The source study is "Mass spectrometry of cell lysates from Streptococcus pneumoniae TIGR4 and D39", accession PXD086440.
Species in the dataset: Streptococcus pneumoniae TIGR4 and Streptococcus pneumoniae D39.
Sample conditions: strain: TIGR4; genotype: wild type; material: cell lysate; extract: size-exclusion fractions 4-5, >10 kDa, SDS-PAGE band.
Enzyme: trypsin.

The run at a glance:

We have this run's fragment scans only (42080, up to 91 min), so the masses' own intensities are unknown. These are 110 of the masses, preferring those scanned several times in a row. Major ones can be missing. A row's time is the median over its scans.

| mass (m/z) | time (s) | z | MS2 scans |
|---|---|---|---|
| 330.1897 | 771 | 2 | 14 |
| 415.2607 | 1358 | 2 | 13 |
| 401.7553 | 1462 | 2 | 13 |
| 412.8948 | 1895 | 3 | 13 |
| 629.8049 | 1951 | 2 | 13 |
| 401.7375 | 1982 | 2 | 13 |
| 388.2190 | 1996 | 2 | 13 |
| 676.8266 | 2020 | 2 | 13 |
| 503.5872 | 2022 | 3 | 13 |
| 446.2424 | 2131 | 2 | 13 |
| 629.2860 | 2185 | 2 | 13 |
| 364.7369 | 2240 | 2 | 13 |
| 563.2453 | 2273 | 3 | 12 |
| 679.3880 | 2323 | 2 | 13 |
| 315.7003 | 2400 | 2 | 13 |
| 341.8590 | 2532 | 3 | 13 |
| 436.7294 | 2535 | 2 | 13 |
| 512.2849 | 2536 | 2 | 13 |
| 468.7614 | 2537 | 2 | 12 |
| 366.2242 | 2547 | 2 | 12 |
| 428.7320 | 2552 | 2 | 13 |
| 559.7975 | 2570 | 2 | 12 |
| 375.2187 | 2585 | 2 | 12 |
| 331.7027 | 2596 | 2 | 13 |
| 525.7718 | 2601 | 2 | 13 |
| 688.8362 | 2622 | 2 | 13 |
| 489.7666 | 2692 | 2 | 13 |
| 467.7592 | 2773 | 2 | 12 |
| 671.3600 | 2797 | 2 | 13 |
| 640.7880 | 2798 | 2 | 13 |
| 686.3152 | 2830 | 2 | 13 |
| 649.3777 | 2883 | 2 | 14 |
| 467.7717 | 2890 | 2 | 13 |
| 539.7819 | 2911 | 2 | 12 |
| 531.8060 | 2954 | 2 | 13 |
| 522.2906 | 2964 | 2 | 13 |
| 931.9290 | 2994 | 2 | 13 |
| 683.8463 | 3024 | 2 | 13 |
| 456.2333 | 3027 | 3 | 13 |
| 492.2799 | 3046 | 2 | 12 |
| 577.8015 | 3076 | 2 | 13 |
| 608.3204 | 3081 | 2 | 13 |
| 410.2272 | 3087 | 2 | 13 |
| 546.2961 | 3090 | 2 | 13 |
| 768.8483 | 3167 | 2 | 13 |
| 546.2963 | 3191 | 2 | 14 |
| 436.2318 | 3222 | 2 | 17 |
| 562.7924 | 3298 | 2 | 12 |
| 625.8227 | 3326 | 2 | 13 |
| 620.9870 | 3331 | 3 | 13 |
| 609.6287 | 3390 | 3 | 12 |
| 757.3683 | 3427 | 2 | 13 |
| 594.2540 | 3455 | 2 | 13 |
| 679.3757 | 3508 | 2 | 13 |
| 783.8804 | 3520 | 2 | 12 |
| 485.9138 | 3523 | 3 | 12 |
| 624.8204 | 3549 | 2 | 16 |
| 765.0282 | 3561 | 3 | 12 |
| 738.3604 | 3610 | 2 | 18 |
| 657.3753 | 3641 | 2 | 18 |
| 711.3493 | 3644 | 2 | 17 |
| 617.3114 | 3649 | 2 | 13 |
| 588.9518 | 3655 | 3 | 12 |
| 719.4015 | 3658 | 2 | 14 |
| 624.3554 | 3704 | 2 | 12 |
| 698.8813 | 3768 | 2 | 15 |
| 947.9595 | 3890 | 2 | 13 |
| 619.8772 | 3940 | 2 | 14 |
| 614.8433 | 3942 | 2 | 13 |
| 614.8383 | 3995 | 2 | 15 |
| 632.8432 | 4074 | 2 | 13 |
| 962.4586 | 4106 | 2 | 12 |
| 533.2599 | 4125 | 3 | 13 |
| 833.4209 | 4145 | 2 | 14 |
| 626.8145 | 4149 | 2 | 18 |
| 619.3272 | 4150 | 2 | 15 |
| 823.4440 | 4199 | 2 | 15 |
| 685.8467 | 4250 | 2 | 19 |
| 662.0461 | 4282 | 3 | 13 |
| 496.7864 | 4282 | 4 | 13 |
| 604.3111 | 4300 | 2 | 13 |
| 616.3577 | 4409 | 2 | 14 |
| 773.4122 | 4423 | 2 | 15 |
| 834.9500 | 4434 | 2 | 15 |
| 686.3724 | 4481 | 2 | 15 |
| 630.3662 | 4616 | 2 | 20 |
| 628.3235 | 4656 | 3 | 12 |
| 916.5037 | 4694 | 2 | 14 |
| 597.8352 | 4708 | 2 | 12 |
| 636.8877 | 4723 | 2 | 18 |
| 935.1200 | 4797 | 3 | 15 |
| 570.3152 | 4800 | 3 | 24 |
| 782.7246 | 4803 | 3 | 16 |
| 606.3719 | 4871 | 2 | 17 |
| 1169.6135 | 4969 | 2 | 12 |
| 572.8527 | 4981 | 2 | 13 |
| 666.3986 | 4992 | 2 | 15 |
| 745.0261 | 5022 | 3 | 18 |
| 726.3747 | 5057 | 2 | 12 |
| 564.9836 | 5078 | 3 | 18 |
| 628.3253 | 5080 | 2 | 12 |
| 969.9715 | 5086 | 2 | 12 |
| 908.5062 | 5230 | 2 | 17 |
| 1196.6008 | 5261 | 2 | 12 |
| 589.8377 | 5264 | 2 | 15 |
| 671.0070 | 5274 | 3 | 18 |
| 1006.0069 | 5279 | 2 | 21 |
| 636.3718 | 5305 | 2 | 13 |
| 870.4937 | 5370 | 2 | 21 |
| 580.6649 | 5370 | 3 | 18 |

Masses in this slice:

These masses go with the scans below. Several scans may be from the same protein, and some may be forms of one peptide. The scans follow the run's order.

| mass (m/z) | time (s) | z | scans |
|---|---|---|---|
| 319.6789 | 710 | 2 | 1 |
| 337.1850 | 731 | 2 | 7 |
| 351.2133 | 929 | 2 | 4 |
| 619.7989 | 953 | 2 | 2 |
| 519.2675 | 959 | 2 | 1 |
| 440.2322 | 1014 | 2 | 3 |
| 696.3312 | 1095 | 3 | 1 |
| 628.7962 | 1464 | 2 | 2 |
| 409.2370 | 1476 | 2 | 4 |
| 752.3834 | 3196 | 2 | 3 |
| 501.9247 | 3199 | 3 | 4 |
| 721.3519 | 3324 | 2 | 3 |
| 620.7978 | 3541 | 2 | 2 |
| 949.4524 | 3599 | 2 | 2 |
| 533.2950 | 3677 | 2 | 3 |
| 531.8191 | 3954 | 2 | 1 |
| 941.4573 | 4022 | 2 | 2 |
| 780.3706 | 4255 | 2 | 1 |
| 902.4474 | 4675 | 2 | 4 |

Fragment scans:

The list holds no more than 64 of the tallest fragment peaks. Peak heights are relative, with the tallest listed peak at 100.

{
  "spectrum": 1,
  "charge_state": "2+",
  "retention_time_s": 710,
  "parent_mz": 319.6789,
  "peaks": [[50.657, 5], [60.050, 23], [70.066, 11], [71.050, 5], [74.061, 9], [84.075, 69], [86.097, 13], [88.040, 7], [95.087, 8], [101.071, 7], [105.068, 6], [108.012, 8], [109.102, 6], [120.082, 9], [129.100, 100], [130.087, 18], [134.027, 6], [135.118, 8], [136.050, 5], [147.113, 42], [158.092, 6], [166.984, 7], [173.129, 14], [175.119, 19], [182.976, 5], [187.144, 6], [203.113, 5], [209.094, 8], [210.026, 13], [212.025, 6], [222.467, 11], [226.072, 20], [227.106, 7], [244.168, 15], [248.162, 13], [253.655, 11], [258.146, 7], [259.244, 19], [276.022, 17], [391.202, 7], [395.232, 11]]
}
Best candidate: none found

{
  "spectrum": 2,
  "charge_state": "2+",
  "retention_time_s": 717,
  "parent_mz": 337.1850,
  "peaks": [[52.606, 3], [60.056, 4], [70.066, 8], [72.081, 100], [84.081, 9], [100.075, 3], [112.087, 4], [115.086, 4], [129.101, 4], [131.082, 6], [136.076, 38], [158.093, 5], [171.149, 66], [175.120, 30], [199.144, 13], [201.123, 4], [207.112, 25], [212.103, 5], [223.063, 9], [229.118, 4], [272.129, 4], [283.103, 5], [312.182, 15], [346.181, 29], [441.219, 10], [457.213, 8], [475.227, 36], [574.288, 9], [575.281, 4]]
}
Best candidate: none found

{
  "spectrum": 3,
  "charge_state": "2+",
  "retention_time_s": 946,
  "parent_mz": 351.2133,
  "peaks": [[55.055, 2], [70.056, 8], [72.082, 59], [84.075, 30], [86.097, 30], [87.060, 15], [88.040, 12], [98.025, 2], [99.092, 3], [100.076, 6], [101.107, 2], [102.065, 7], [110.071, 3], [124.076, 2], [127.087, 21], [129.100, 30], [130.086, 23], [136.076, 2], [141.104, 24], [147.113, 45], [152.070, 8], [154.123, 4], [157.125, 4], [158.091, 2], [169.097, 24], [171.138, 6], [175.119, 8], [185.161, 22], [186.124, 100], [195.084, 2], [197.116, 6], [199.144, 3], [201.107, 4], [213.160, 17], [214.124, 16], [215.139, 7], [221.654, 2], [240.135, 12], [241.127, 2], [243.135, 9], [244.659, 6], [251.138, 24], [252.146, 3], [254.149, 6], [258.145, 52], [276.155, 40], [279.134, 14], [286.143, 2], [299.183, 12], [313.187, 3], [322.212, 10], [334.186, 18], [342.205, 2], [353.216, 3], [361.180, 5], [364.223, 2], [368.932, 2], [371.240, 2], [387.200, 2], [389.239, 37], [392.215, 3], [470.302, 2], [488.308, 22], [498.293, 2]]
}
Best candidate: unidentified

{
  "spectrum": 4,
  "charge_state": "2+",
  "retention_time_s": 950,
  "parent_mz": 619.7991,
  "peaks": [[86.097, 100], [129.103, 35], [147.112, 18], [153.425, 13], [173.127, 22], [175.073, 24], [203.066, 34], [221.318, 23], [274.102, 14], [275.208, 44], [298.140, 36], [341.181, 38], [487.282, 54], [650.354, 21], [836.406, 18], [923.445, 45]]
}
Best candidate: DSLSADYPDKK (prob. 99%)
From: Zinc-binding lipoprotein AdcA (adcA, O05703)
Matched peaks: 86.097 -> imm. L/I | 129.103 -> y1-H2O+ | 147.112 -> y1+ | 175.073 -> a2+ | 203.066 -> b2+ | 274.102 -> internal SAD | 275.208 -> y2+ | 298.140 -> b3-H2O+ | 341.181 -> internal PDK | 487.282 -> y4+ | 650.354 -> y5+ | 836.406 -> y7+ | 923.445 -> y8+

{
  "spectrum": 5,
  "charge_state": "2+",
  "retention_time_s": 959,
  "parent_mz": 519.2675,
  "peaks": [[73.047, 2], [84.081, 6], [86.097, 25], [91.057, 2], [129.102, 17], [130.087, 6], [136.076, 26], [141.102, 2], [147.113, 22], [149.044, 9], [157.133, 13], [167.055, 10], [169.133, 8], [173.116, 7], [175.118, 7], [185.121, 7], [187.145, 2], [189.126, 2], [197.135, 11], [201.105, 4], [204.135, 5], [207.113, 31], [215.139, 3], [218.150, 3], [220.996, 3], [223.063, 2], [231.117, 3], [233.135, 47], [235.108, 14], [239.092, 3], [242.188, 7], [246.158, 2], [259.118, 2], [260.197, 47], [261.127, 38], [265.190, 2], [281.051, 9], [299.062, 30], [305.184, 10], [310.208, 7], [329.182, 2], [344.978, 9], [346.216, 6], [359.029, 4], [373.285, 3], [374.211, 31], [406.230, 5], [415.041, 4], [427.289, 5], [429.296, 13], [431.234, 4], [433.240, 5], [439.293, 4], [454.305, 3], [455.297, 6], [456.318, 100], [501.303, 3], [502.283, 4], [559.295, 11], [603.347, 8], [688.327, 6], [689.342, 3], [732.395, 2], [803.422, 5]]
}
Best candidate: AYAEGLSQAK (prob. 99%)
From: Zinc-binding lipoprotein AdcA (adcA, O05703)
Matched peaks: 84.081 -> imm. K-NH3 | 86.097 -> imm. L/I | 129.102 -> y1-H2O+ | 130.087 -> y1-NH3+ | 136.076 -> imm. Y | 147.113 -> y1+ | 207.113 -> a2+ | 218.150 -> y2+ | 235.108 -> b2+ | 329.182 -> y3-NH3+ | 433.240 -> y4+ | 603.347 -> y6+ | 732.395 -> y7+ | 803.422 -> y8+

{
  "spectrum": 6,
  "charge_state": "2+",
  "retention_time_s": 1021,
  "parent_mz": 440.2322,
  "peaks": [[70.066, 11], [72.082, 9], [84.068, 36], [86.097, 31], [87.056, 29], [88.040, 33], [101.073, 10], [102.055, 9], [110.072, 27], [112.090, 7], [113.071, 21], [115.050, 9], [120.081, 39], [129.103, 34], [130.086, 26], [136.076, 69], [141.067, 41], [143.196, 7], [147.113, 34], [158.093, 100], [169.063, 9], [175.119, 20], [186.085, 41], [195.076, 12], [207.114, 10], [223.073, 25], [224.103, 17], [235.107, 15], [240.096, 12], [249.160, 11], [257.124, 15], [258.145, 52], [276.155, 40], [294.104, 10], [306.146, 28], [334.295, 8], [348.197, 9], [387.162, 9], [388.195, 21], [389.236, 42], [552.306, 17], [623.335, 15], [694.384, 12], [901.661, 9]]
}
Best candidate: NAAAYIEK (prob. 99%)
From: Zinc-binding lipoprotein AdcA (adcA, O05703)
Matched peaks: 86.097 -> imm. L/I | 87.056 -> a1+ | 102.055 -> imm. E | 129.103 -> y1-H2O+ | 130.086 -> y1-NH3+ | 136.076 -> imm. Y | 147.113 -> y1+ | 158.093 -> a2+ | 169.063 -> b2-NH3+ | 186.085 -> b2+ | 207.114 -> internal AY-CO | 235.107 -> internal AY | 240.096 -> b3-NH3+ | 257.124 -> b3+ | 258.145 -> y2-H2O+ | 276.155 -> y2+ | 306.146 -> internal AAY | 389.236 -> y3+ | 552.306 -> y4+ | 623.335 -> y5+ | 694.384 -> y6+

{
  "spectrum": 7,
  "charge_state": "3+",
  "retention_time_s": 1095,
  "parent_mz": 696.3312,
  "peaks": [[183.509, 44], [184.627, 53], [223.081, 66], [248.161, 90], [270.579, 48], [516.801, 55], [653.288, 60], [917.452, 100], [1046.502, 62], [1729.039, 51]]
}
Best candidate: QTTDQEGPAIEPEKAEDTK (prob. 60%)
From: Zinc-binding lipoprotein AdcA (adcA, O05703), if the peptide is right
Matched peaks: 248.161 -> y2+ | 917.452 -> y8+ | 1046.502 -> y9+

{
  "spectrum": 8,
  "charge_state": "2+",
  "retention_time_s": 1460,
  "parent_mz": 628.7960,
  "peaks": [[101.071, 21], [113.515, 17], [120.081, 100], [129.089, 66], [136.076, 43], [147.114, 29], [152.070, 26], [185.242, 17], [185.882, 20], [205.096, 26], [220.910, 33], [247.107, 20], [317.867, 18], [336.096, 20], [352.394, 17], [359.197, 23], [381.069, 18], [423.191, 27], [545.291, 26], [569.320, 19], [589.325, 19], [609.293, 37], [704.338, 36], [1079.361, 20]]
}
Best candidate: AGENYISVM[Oxidation]EK (prob. 90%)
From: Zinc-binding lipoprotein AdcA (adcA, O05703)
Matched peaks: 101.071 -> a2+ | 136.076 -> imm. Y | 147.114 -> y1+ | 423.191 -> y3+ | 545.291 -> y5-CH4SO+ | 609.293 -> y5+

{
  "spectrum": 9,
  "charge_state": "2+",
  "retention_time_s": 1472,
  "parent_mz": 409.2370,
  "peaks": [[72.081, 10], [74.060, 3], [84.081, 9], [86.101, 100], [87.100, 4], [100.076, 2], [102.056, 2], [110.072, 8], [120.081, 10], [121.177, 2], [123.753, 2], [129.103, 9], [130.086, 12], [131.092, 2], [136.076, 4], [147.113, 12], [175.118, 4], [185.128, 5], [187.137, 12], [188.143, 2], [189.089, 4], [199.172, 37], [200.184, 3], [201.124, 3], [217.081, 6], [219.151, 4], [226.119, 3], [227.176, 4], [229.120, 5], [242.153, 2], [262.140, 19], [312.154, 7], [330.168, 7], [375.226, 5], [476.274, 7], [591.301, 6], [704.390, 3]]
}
Best candidate: LLDTLDK (prob. 95%)
From: Zinc-binding lipoprotein AdcA (adcA, O05703)
Matched peaks: 74.060 -> imm. T | 84.081 -> imm. K-NH3 | 129.103 -> y1-H2O+ | 130.086 -> y1-NH3+ | 147.113 -> y1+ | 227.176 -> b2+ | 262.140 -> y2+ | 375.226 -> y3+ | 476.274 -> y4+ | 591.301 -> y5+ | 704.390 -> y6+

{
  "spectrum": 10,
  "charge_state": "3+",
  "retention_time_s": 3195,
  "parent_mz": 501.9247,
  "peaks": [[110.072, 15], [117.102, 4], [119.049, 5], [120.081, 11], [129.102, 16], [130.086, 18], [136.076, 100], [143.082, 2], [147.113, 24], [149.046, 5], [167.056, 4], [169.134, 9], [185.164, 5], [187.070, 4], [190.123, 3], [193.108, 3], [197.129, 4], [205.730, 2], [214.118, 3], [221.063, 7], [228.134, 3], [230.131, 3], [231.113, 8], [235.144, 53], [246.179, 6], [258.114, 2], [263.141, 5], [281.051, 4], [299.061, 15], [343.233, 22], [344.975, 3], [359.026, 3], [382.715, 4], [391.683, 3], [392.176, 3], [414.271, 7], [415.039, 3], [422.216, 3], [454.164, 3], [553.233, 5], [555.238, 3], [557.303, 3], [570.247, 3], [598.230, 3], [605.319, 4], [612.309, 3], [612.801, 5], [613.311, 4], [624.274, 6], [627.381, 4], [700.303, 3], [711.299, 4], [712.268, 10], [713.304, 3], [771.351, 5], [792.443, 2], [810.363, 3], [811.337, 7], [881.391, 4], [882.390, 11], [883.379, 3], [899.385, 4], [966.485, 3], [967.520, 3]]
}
Best candidate: YVQFSDHNVAPVK (prob. 99%)
From: Zinc-binding lipoprotein AdcA (adcA, O05703)
Matched peaks: 110.072 -> imm. H | 120.081 -> imm. F | 129.102 -> y1-H2O+ | 130.086 -> y1-NH3+ | 136.076 -> imm. Y | 147.113 -> y1+ | 169.134 -> internal PV-CO | 197.129 -> internal PV | 214.118 -> internal NV | 228.134 -> internal VQ | 235.144 -> a2+ | 246.179 -> y2+ | 263.141 -> b2+ | 343.233 -> y3+ | 414.271 -> y4+ | 422.216 -> internal HNVA | 612.309 -> y11-H2O++ | 612.801 -> y11-NH3++ | 627.381 -> y6+ | 966.485 -> y9+

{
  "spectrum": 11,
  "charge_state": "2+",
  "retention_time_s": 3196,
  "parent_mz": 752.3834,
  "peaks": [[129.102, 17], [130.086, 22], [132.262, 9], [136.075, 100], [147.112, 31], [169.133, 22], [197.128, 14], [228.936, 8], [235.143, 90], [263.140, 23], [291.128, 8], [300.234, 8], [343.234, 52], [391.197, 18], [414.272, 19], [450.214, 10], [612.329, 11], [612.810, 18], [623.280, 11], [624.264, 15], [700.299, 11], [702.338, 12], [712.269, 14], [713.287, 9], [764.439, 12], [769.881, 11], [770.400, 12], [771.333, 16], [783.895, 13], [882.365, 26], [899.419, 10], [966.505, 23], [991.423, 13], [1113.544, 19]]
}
The same neutral mass as scan 10, in a different charge state and at about the same time. The peaks in common include that scan's b2+, y1+, y3+, y4+ and y9+.
Best candidate: YVQFSDHNVAPVK (prob. 99%)
From: Zinc-binding lipoprotein AdcA (adcA, O05703)
Matched peaks: 129.102 -> y1-H2O+ | 130.086 -> y1-NH3+ | 136.075 -> imm. Y | 147.112 -> y1+ | 169.133 -> internal PV-CO | 197.128 -> internal PV | 235.143 -> a2+ | 263.140 -> b2+ | 343.234 -> y3+ | 391.197 -> b3+ | 414.272 -> y4+ | 612.810 -> y11-NH3++ | 764.439 -> y7+ | 966.505 -> y9+ | 991.423 -> b8+

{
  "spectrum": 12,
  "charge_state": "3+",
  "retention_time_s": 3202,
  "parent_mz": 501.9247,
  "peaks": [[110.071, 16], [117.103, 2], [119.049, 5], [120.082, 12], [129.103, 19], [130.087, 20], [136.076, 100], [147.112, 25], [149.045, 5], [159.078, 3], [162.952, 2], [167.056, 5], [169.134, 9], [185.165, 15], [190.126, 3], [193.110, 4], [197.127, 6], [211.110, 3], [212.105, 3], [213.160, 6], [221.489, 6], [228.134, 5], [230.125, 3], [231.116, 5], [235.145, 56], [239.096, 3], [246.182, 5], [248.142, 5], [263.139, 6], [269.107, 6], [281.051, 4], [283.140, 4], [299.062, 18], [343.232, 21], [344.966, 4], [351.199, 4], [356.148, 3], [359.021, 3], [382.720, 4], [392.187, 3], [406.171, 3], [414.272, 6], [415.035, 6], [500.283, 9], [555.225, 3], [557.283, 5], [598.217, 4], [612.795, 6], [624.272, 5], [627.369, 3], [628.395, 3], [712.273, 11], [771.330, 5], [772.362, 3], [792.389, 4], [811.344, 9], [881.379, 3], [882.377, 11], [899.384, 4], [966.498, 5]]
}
Same precursor as scan 10 and at about the same time. The peaks in common include that scan's b2+, y1+, y2+, y3+, y4+ and y9+.
Best candidate: YVQFSDHNVAPVK (prob. 99%)
From: Zinc-binding lipoprotein AdcA (adcA, O05703)
Matched peaks: 110.071 -> imm. H | 120.082 -> imm. F | 129.103 -> y1-H2O+ | 130.087 -> y1-NH3+ | 136.076 -> imm. Y | 147.112 -> y1+ | 169.134 -> internal PV-CO | 197.127 -> internal PV | 228.134 -> internal VQ | 235.145 -> a2+ | 246.182 -> y2+ | 263.139 -> b2+ | 343.232 -> y3+ | 382.720 -> y7++ | 414.272 -> y4+ | 557.283 -> y10++ | 612.795 -> y11-NH3++ | 966.498 -> y9+

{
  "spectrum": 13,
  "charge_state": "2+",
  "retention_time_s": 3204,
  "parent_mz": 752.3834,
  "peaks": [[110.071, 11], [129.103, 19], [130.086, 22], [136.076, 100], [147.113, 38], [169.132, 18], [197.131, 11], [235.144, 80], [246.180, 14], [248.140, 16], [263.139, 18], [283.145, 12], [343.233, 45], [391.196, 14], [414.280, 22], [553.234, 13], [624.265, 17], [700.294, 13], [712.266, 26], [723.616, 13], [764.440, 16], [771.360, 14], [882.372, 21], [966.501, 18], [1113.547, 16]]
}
The same precursor as scan 11 and at about the same time. Shared peaks include scan 11's b2+, b3+, y1+, y3+, y7+ and y9+.
Best candidate: YVQFSDHNVAPVK (prob. 99%)
From: Zinc-binding lipoprotein AdcA (adcA, O05703)
Matched peaks: 110.071 -> imm. H | 129.103 -> y1-H2O+ | 130.086 -> y1-NH3+ | 136.076 -> imm. Y | 147.113 -> y1+ | 235.144 -> a2+ | 246.180 -> y2+ | 263.139 -> b2+ | 343.233 -> y3+ | 391.196 -> b3+ | 764.440 -> y7+ | 966.501 -> y9+

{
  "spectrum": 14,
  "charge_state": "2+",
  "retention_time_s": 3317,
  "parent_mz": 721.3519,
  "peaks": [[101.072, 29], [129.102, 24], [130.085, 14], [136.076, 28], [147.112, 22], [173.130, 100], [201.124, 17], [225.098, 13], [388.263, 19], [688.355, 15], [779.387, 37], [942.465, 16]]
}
Best candidate: TVQNGYFEDAAVK (prob. 90%)
From: Zinc-binding lipoprotein AdcA (adcA, O05703)
Matched peaks: 101.072 -> imm. Q | 129.102 -> y1-H2O+ | 130.085 -> y1-NH3+ | 136.076 -> imm. Y | 147.112 -> y1+ | 173.130 -> a2+ | 201.124 -> b2+ | 388.263 -> y4+ | 779.387 -> y7+ | 942.465 -> y8+

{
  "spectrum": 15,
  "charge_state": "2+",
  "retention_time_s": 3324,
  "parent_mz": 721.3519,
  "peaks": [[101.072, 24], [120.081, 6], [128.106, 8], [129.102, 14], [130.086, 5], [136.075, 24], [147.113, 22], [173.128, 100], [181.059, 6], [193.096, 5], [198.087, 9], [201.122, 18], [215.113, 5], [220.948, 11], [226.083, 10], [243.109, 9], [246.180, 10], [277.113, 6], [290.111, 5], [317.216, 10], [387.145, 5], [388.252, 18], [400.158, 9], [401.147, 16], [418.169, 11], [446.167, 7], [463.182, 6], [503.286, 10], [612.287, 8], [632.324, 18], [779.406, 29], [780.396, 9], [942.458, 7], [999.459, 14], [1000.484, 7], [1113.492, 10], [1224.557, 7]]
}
Same precursor as scan 14 and at about the same time. Recurring here: scan 14's b2+, y1+, y4+, y7+ and y8+.
Best candidate: TVQNGYFEDAAVK (prob. 99%)
From: Zinc-binding lipoprotein AdcA (adcA, O05703)
Matched peaks: 101.072 -> imm. Q | 120.081 -> imm. F | 129.102 -> y1-H2O+ | 130.086 -> y1-NH3+ | 136.075 -> imm. Y | 147.113 -> y1+ | 173.128 -> a2+ | 201.122 -> b2+ | 215.113 -> internal QN-CO | 243.109 -> internal QN | 246.180 -> y2+ | 317.216 -> y3+ | 388.252 -> y4+ | 463.182 -> internal FEDA | 503.286 -> y5+ | 612.287 -> y11-H2O++ | 632.324 -> y6+ | 779.406 -> y7+ | 942.458 -> y8+ | 999.459 -> y9+ | 1224.557 -> y11-NH3+

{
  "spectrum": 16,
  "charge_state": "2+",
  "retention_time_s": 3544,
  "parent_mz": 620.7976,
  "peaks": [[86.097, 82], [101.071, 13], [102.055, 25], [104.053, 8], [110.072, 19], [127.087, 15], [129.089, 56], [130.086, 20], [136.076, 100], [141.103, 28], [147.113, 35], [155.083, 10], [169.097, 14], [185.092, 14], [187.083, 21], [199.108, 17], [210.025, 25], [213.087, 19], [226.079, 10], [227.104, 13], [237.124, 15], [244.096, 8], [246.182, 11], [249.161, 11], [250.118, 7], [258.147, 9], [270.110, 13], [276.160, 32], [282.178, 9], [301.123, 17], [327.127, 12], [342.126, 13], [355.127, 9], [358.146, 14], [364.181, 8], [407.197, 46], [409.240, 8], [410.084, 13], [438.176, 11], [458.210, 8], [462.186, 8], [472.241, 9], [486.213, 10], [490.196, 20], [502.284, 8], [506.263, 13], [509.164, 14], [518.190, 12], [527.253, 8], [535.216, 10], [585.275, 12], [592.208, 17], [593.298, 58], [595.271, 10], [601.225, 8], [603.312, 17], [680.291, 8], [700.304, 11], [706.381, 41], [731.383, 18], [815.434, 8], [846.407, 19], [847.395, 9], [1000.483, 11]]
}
Compared with scan 8, the neutral mass is about 16.00 Da lighter. The peaks in common include scan 8's y1+. Moved by the same mass: scan 8's y3+ to 407.197, y5+ to 593.298.
Best candidate: AGENYISVMEK (prob. 99%)
From: Zinc-binding lipoprotein AdcA (adcA, O05703)
Matched peaks: 86.097 -> imm. L/I | 101.071 -> a2+ | 102.055 -> imm. E | 104.053 -> imm. M | 130.086 -> y1-NH3+ | 136.076 -> imm. Y | 147.113 -> y1+ | 244.096 -> internal EN | 258.147 -> y2-H2O+ | 276.160 -> y2+ | 355.127 -> b4-NH3+ | 407.197 -> y3+ | 506.263 -> y4+ | 518.190 -> b5-NH3+ | 535.216 -> b5+ | 585.275 -> y10++ | 593.298 -> y5+ | 706.381 -> y6+

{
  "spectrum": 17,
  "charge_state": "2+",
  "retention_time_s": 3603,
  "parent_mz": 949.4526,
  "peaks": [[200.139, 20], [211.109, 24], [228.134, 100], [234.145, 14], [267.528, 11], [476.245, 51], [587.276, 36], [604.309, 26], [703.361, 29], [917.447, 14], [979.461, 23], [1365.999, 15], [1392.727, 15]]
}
Best candidate: INITDNTM[Oxidation]EFVQGGQSK (prob. 90%)
From: Zinc-binding lipoprotein AdcA (adcA, O05703)
Matched peaks: 200.139 -> a2+ | 211.109 -> b2-NH3+ | 228.134 -> b2+ | 234.145 -> y2+ | 476.245 -> y5+ | 587.276 -> y6-NH3+ | 604.309 -> y6+ | 703.361 -> y7+ | 917.447 -> prec-CH4SO++

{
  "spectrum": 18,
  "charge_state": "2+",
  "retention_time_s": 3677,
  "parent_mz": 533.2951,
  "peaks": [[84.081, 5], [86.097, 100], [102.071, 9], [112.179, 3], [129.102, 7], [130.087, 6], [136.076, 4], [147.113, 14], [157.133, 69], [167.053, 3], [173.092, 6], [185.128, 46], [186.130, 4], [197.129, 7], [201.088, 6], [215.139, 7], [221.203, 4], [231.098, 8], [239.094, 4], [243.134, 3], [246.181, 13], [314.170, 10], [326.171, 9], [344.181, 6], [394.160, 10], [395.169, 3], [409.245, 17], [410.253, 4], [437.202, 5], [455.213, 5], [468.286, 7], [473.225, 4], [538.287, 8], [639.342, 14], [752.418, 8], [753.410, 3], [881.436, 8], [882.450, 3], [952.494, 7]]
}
Best candidate: LAELTEYVK (prob. 99%)
From: Zinc-binding lipoprotein AdcA (adcA, O05703)
Matched peaks: 84.081 -> imm. K-NH3 | 86.097 -> imm. L/I | 129.102 -> y1-H2O+ | 130.087 -> y1-NH3+ | 136.076 -> imm. Y | 147.113 -> y1+ | 157.133 -> a2+ | 173.092 -> internal AE-CO | 185.128 -> b2+ | 186.130 -> b2+ M+1 | 197.129 -> internal LT-H2O | 201.088 -> internal AE | 215.139 -> internal LT | 231.098 -> internal TE | 243.134 -> internal EL | 246.181 -> y2+ | 314.170 -> b3+ | 326.171 -> internal ELT-H2O | 344.181 -> internal ELT | 394.160 -> internal TEY | 409.245 -> y3+ | 473.225 -> internal ELTE | 538.287 -> y4+ | 752.418 -> y6+ | 952.494 -> y8+

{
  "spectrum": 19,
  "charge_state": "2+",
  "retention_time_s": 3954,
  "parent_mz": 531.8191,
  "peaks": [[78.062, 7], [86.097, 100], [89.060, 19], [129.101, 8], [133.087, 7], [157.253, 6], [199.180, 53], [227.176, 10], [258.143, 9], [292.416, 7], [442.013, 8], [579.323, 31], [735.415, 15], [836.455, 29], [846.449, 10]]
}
Best candidate: ILTGVGFISR (prob. 90%)
From: Membrane protein (SP_0354, A0A0H2UNF7)
Matched peaks: 86.097 -> imm. L/I | 199.180 -> a2+ | 227.176 -> b2+ | 258.143 -> internal TGV | 579.323 -> y5+ | 735.415 -> y7+ | 836.455 -> y8+

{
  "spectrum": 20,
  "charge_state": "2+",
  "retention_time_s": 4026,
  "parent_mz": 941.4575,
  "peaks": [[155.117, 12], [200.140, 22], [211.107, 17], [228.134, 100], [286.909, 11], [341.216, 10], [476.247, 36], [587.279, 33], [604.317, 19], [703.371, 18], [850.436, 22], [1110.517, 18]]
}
Relative to scan 17, this peptide measures about 15.99 Da lighter. Recurring here: that scan's b2+, y5+ and y7+.
Best candidate: INITDNTMEFVQGGQSK (prob. 90%)
From: Zinc-binding lipoprotein AdcA (adcA, O05703)
Matched peaks: 200.140 -> a2+ | 211.107 -> b2-NH3+ | 228.134 -> b2+ | 341.216 -> b3+ | 476.247 -> y5+ | 587.279 -> y6-NH3+ | 703.371 -> y7+ | 850.436 -> y8+ | 1110.517 -> y10+

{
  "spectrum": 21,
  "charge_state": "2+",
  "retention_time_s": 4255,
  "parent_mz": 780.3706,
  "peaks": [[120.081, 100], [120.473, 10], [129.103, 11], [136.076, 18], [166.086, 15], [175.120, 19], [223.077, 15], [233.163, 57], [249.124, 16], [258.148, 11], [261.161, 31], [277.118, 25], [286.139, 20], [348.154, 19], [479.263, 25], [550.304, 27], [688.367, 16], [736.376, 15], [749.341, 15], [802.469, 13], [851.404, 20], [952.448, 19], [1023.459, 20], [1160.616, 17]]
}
Best candidate: FLFEATDADAGQFK (prob. 99%)
From: Zinc-binding lipoprotein AdcA (adcA, O05703)
Matched peaks: 120.081 -> imm. F | 129.103 -> y1-H2O+ | 233.163 -> a2+ | 249.124 -> internal FE-CO | 261.161 -> b2+ | 277.118 -> internal FE | 479.263 -> y4+ | 550.304 -> y5+ | 736.376 -> y7+ | 851.404 -> y8+ | 952.448 -> y9+ | 1023.459 -> y10+

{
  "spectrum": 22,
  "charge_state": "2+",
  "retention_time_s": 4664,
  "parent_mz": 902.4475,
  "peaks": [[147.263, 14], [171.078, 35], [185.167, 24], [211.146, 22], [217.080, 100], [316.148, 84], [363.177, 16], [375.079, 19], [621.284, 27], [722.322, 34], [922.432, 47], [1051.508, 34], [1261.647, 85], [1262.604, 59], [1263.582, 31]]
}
Best candidate: TDVLNPLESLTEEDTK (prob. 90%)
From: Zinc-binding lipoprotein AdcA (adcA, O05703)
Matched peaks: 217.080 -> b2+ | 316.148 -> b3+ | 621.284 -> y5+ | 722.322 -> y6+ | 922.432 -> y8+

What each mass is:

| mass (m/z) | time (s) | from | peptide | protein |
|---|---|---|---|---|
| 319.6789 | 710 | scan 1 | no label | - |
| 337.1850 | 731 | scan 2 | no label | - |
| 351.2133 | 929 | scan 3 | no label | - |
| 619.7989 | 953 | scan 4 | DSLSADYPDKK | adcA |
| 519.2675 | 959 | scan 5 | AYAEGLSQAK | adcA |
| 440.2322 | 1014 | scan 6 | NAAAYIEK | adcA |
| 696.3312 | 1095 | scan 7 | QTTDQEGPAIEPEKAEDTK (uncertain) | adcA, if the peptide is right |
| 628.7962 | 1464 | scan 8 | AGENYISVM[Oxidation]EK | adcA |
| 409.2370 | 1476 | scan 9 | LLDTLDK | adcA |
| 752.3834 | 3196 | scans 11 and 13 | YVQFSDHNVAPVK | adcA |
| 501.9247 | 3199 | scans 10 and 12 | YVQFSDHNVAPVK | adcA |
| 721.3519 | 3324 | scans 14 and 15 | TVQNGYFEDAAVK | adcA |
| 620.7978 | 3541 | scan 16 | AGENYISVMEK | adcA |
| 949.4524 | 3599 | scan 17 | INITDNTM[Oxidation]EFVQGGQSK | adcA |
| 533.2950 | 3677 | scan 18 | LAELTEYVK | adcA |
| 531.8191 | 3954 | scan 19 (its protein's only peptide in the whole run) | ILTGVGFISR | Membrane protein (A0A0H2UNF7) (rests on one peptide) |
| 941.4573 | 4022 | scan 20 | INITDNTMEFVQGGQSK | adcA |
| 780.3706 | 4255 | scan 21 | FLFEATDADAGQFK | adcA |
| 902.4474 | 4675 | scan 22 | TDVLNPLESLTEEDTK | adcA |

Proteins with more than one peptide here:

- Scans 4, 5, 6, 8, 9, 10, 11, 12, 13, 14, 15, 16, 17, 18, 20, 21 and 22: 11 peptides of Zinc-binding lipoprotein AdcA (adcA, O05703). These scans cover residues 95-101, 157-167, 173-180, 187-196, 235-243, 272-298, 324-336, 393-409 and 432-458 of its 501 residues. Scan 7 may belong here too.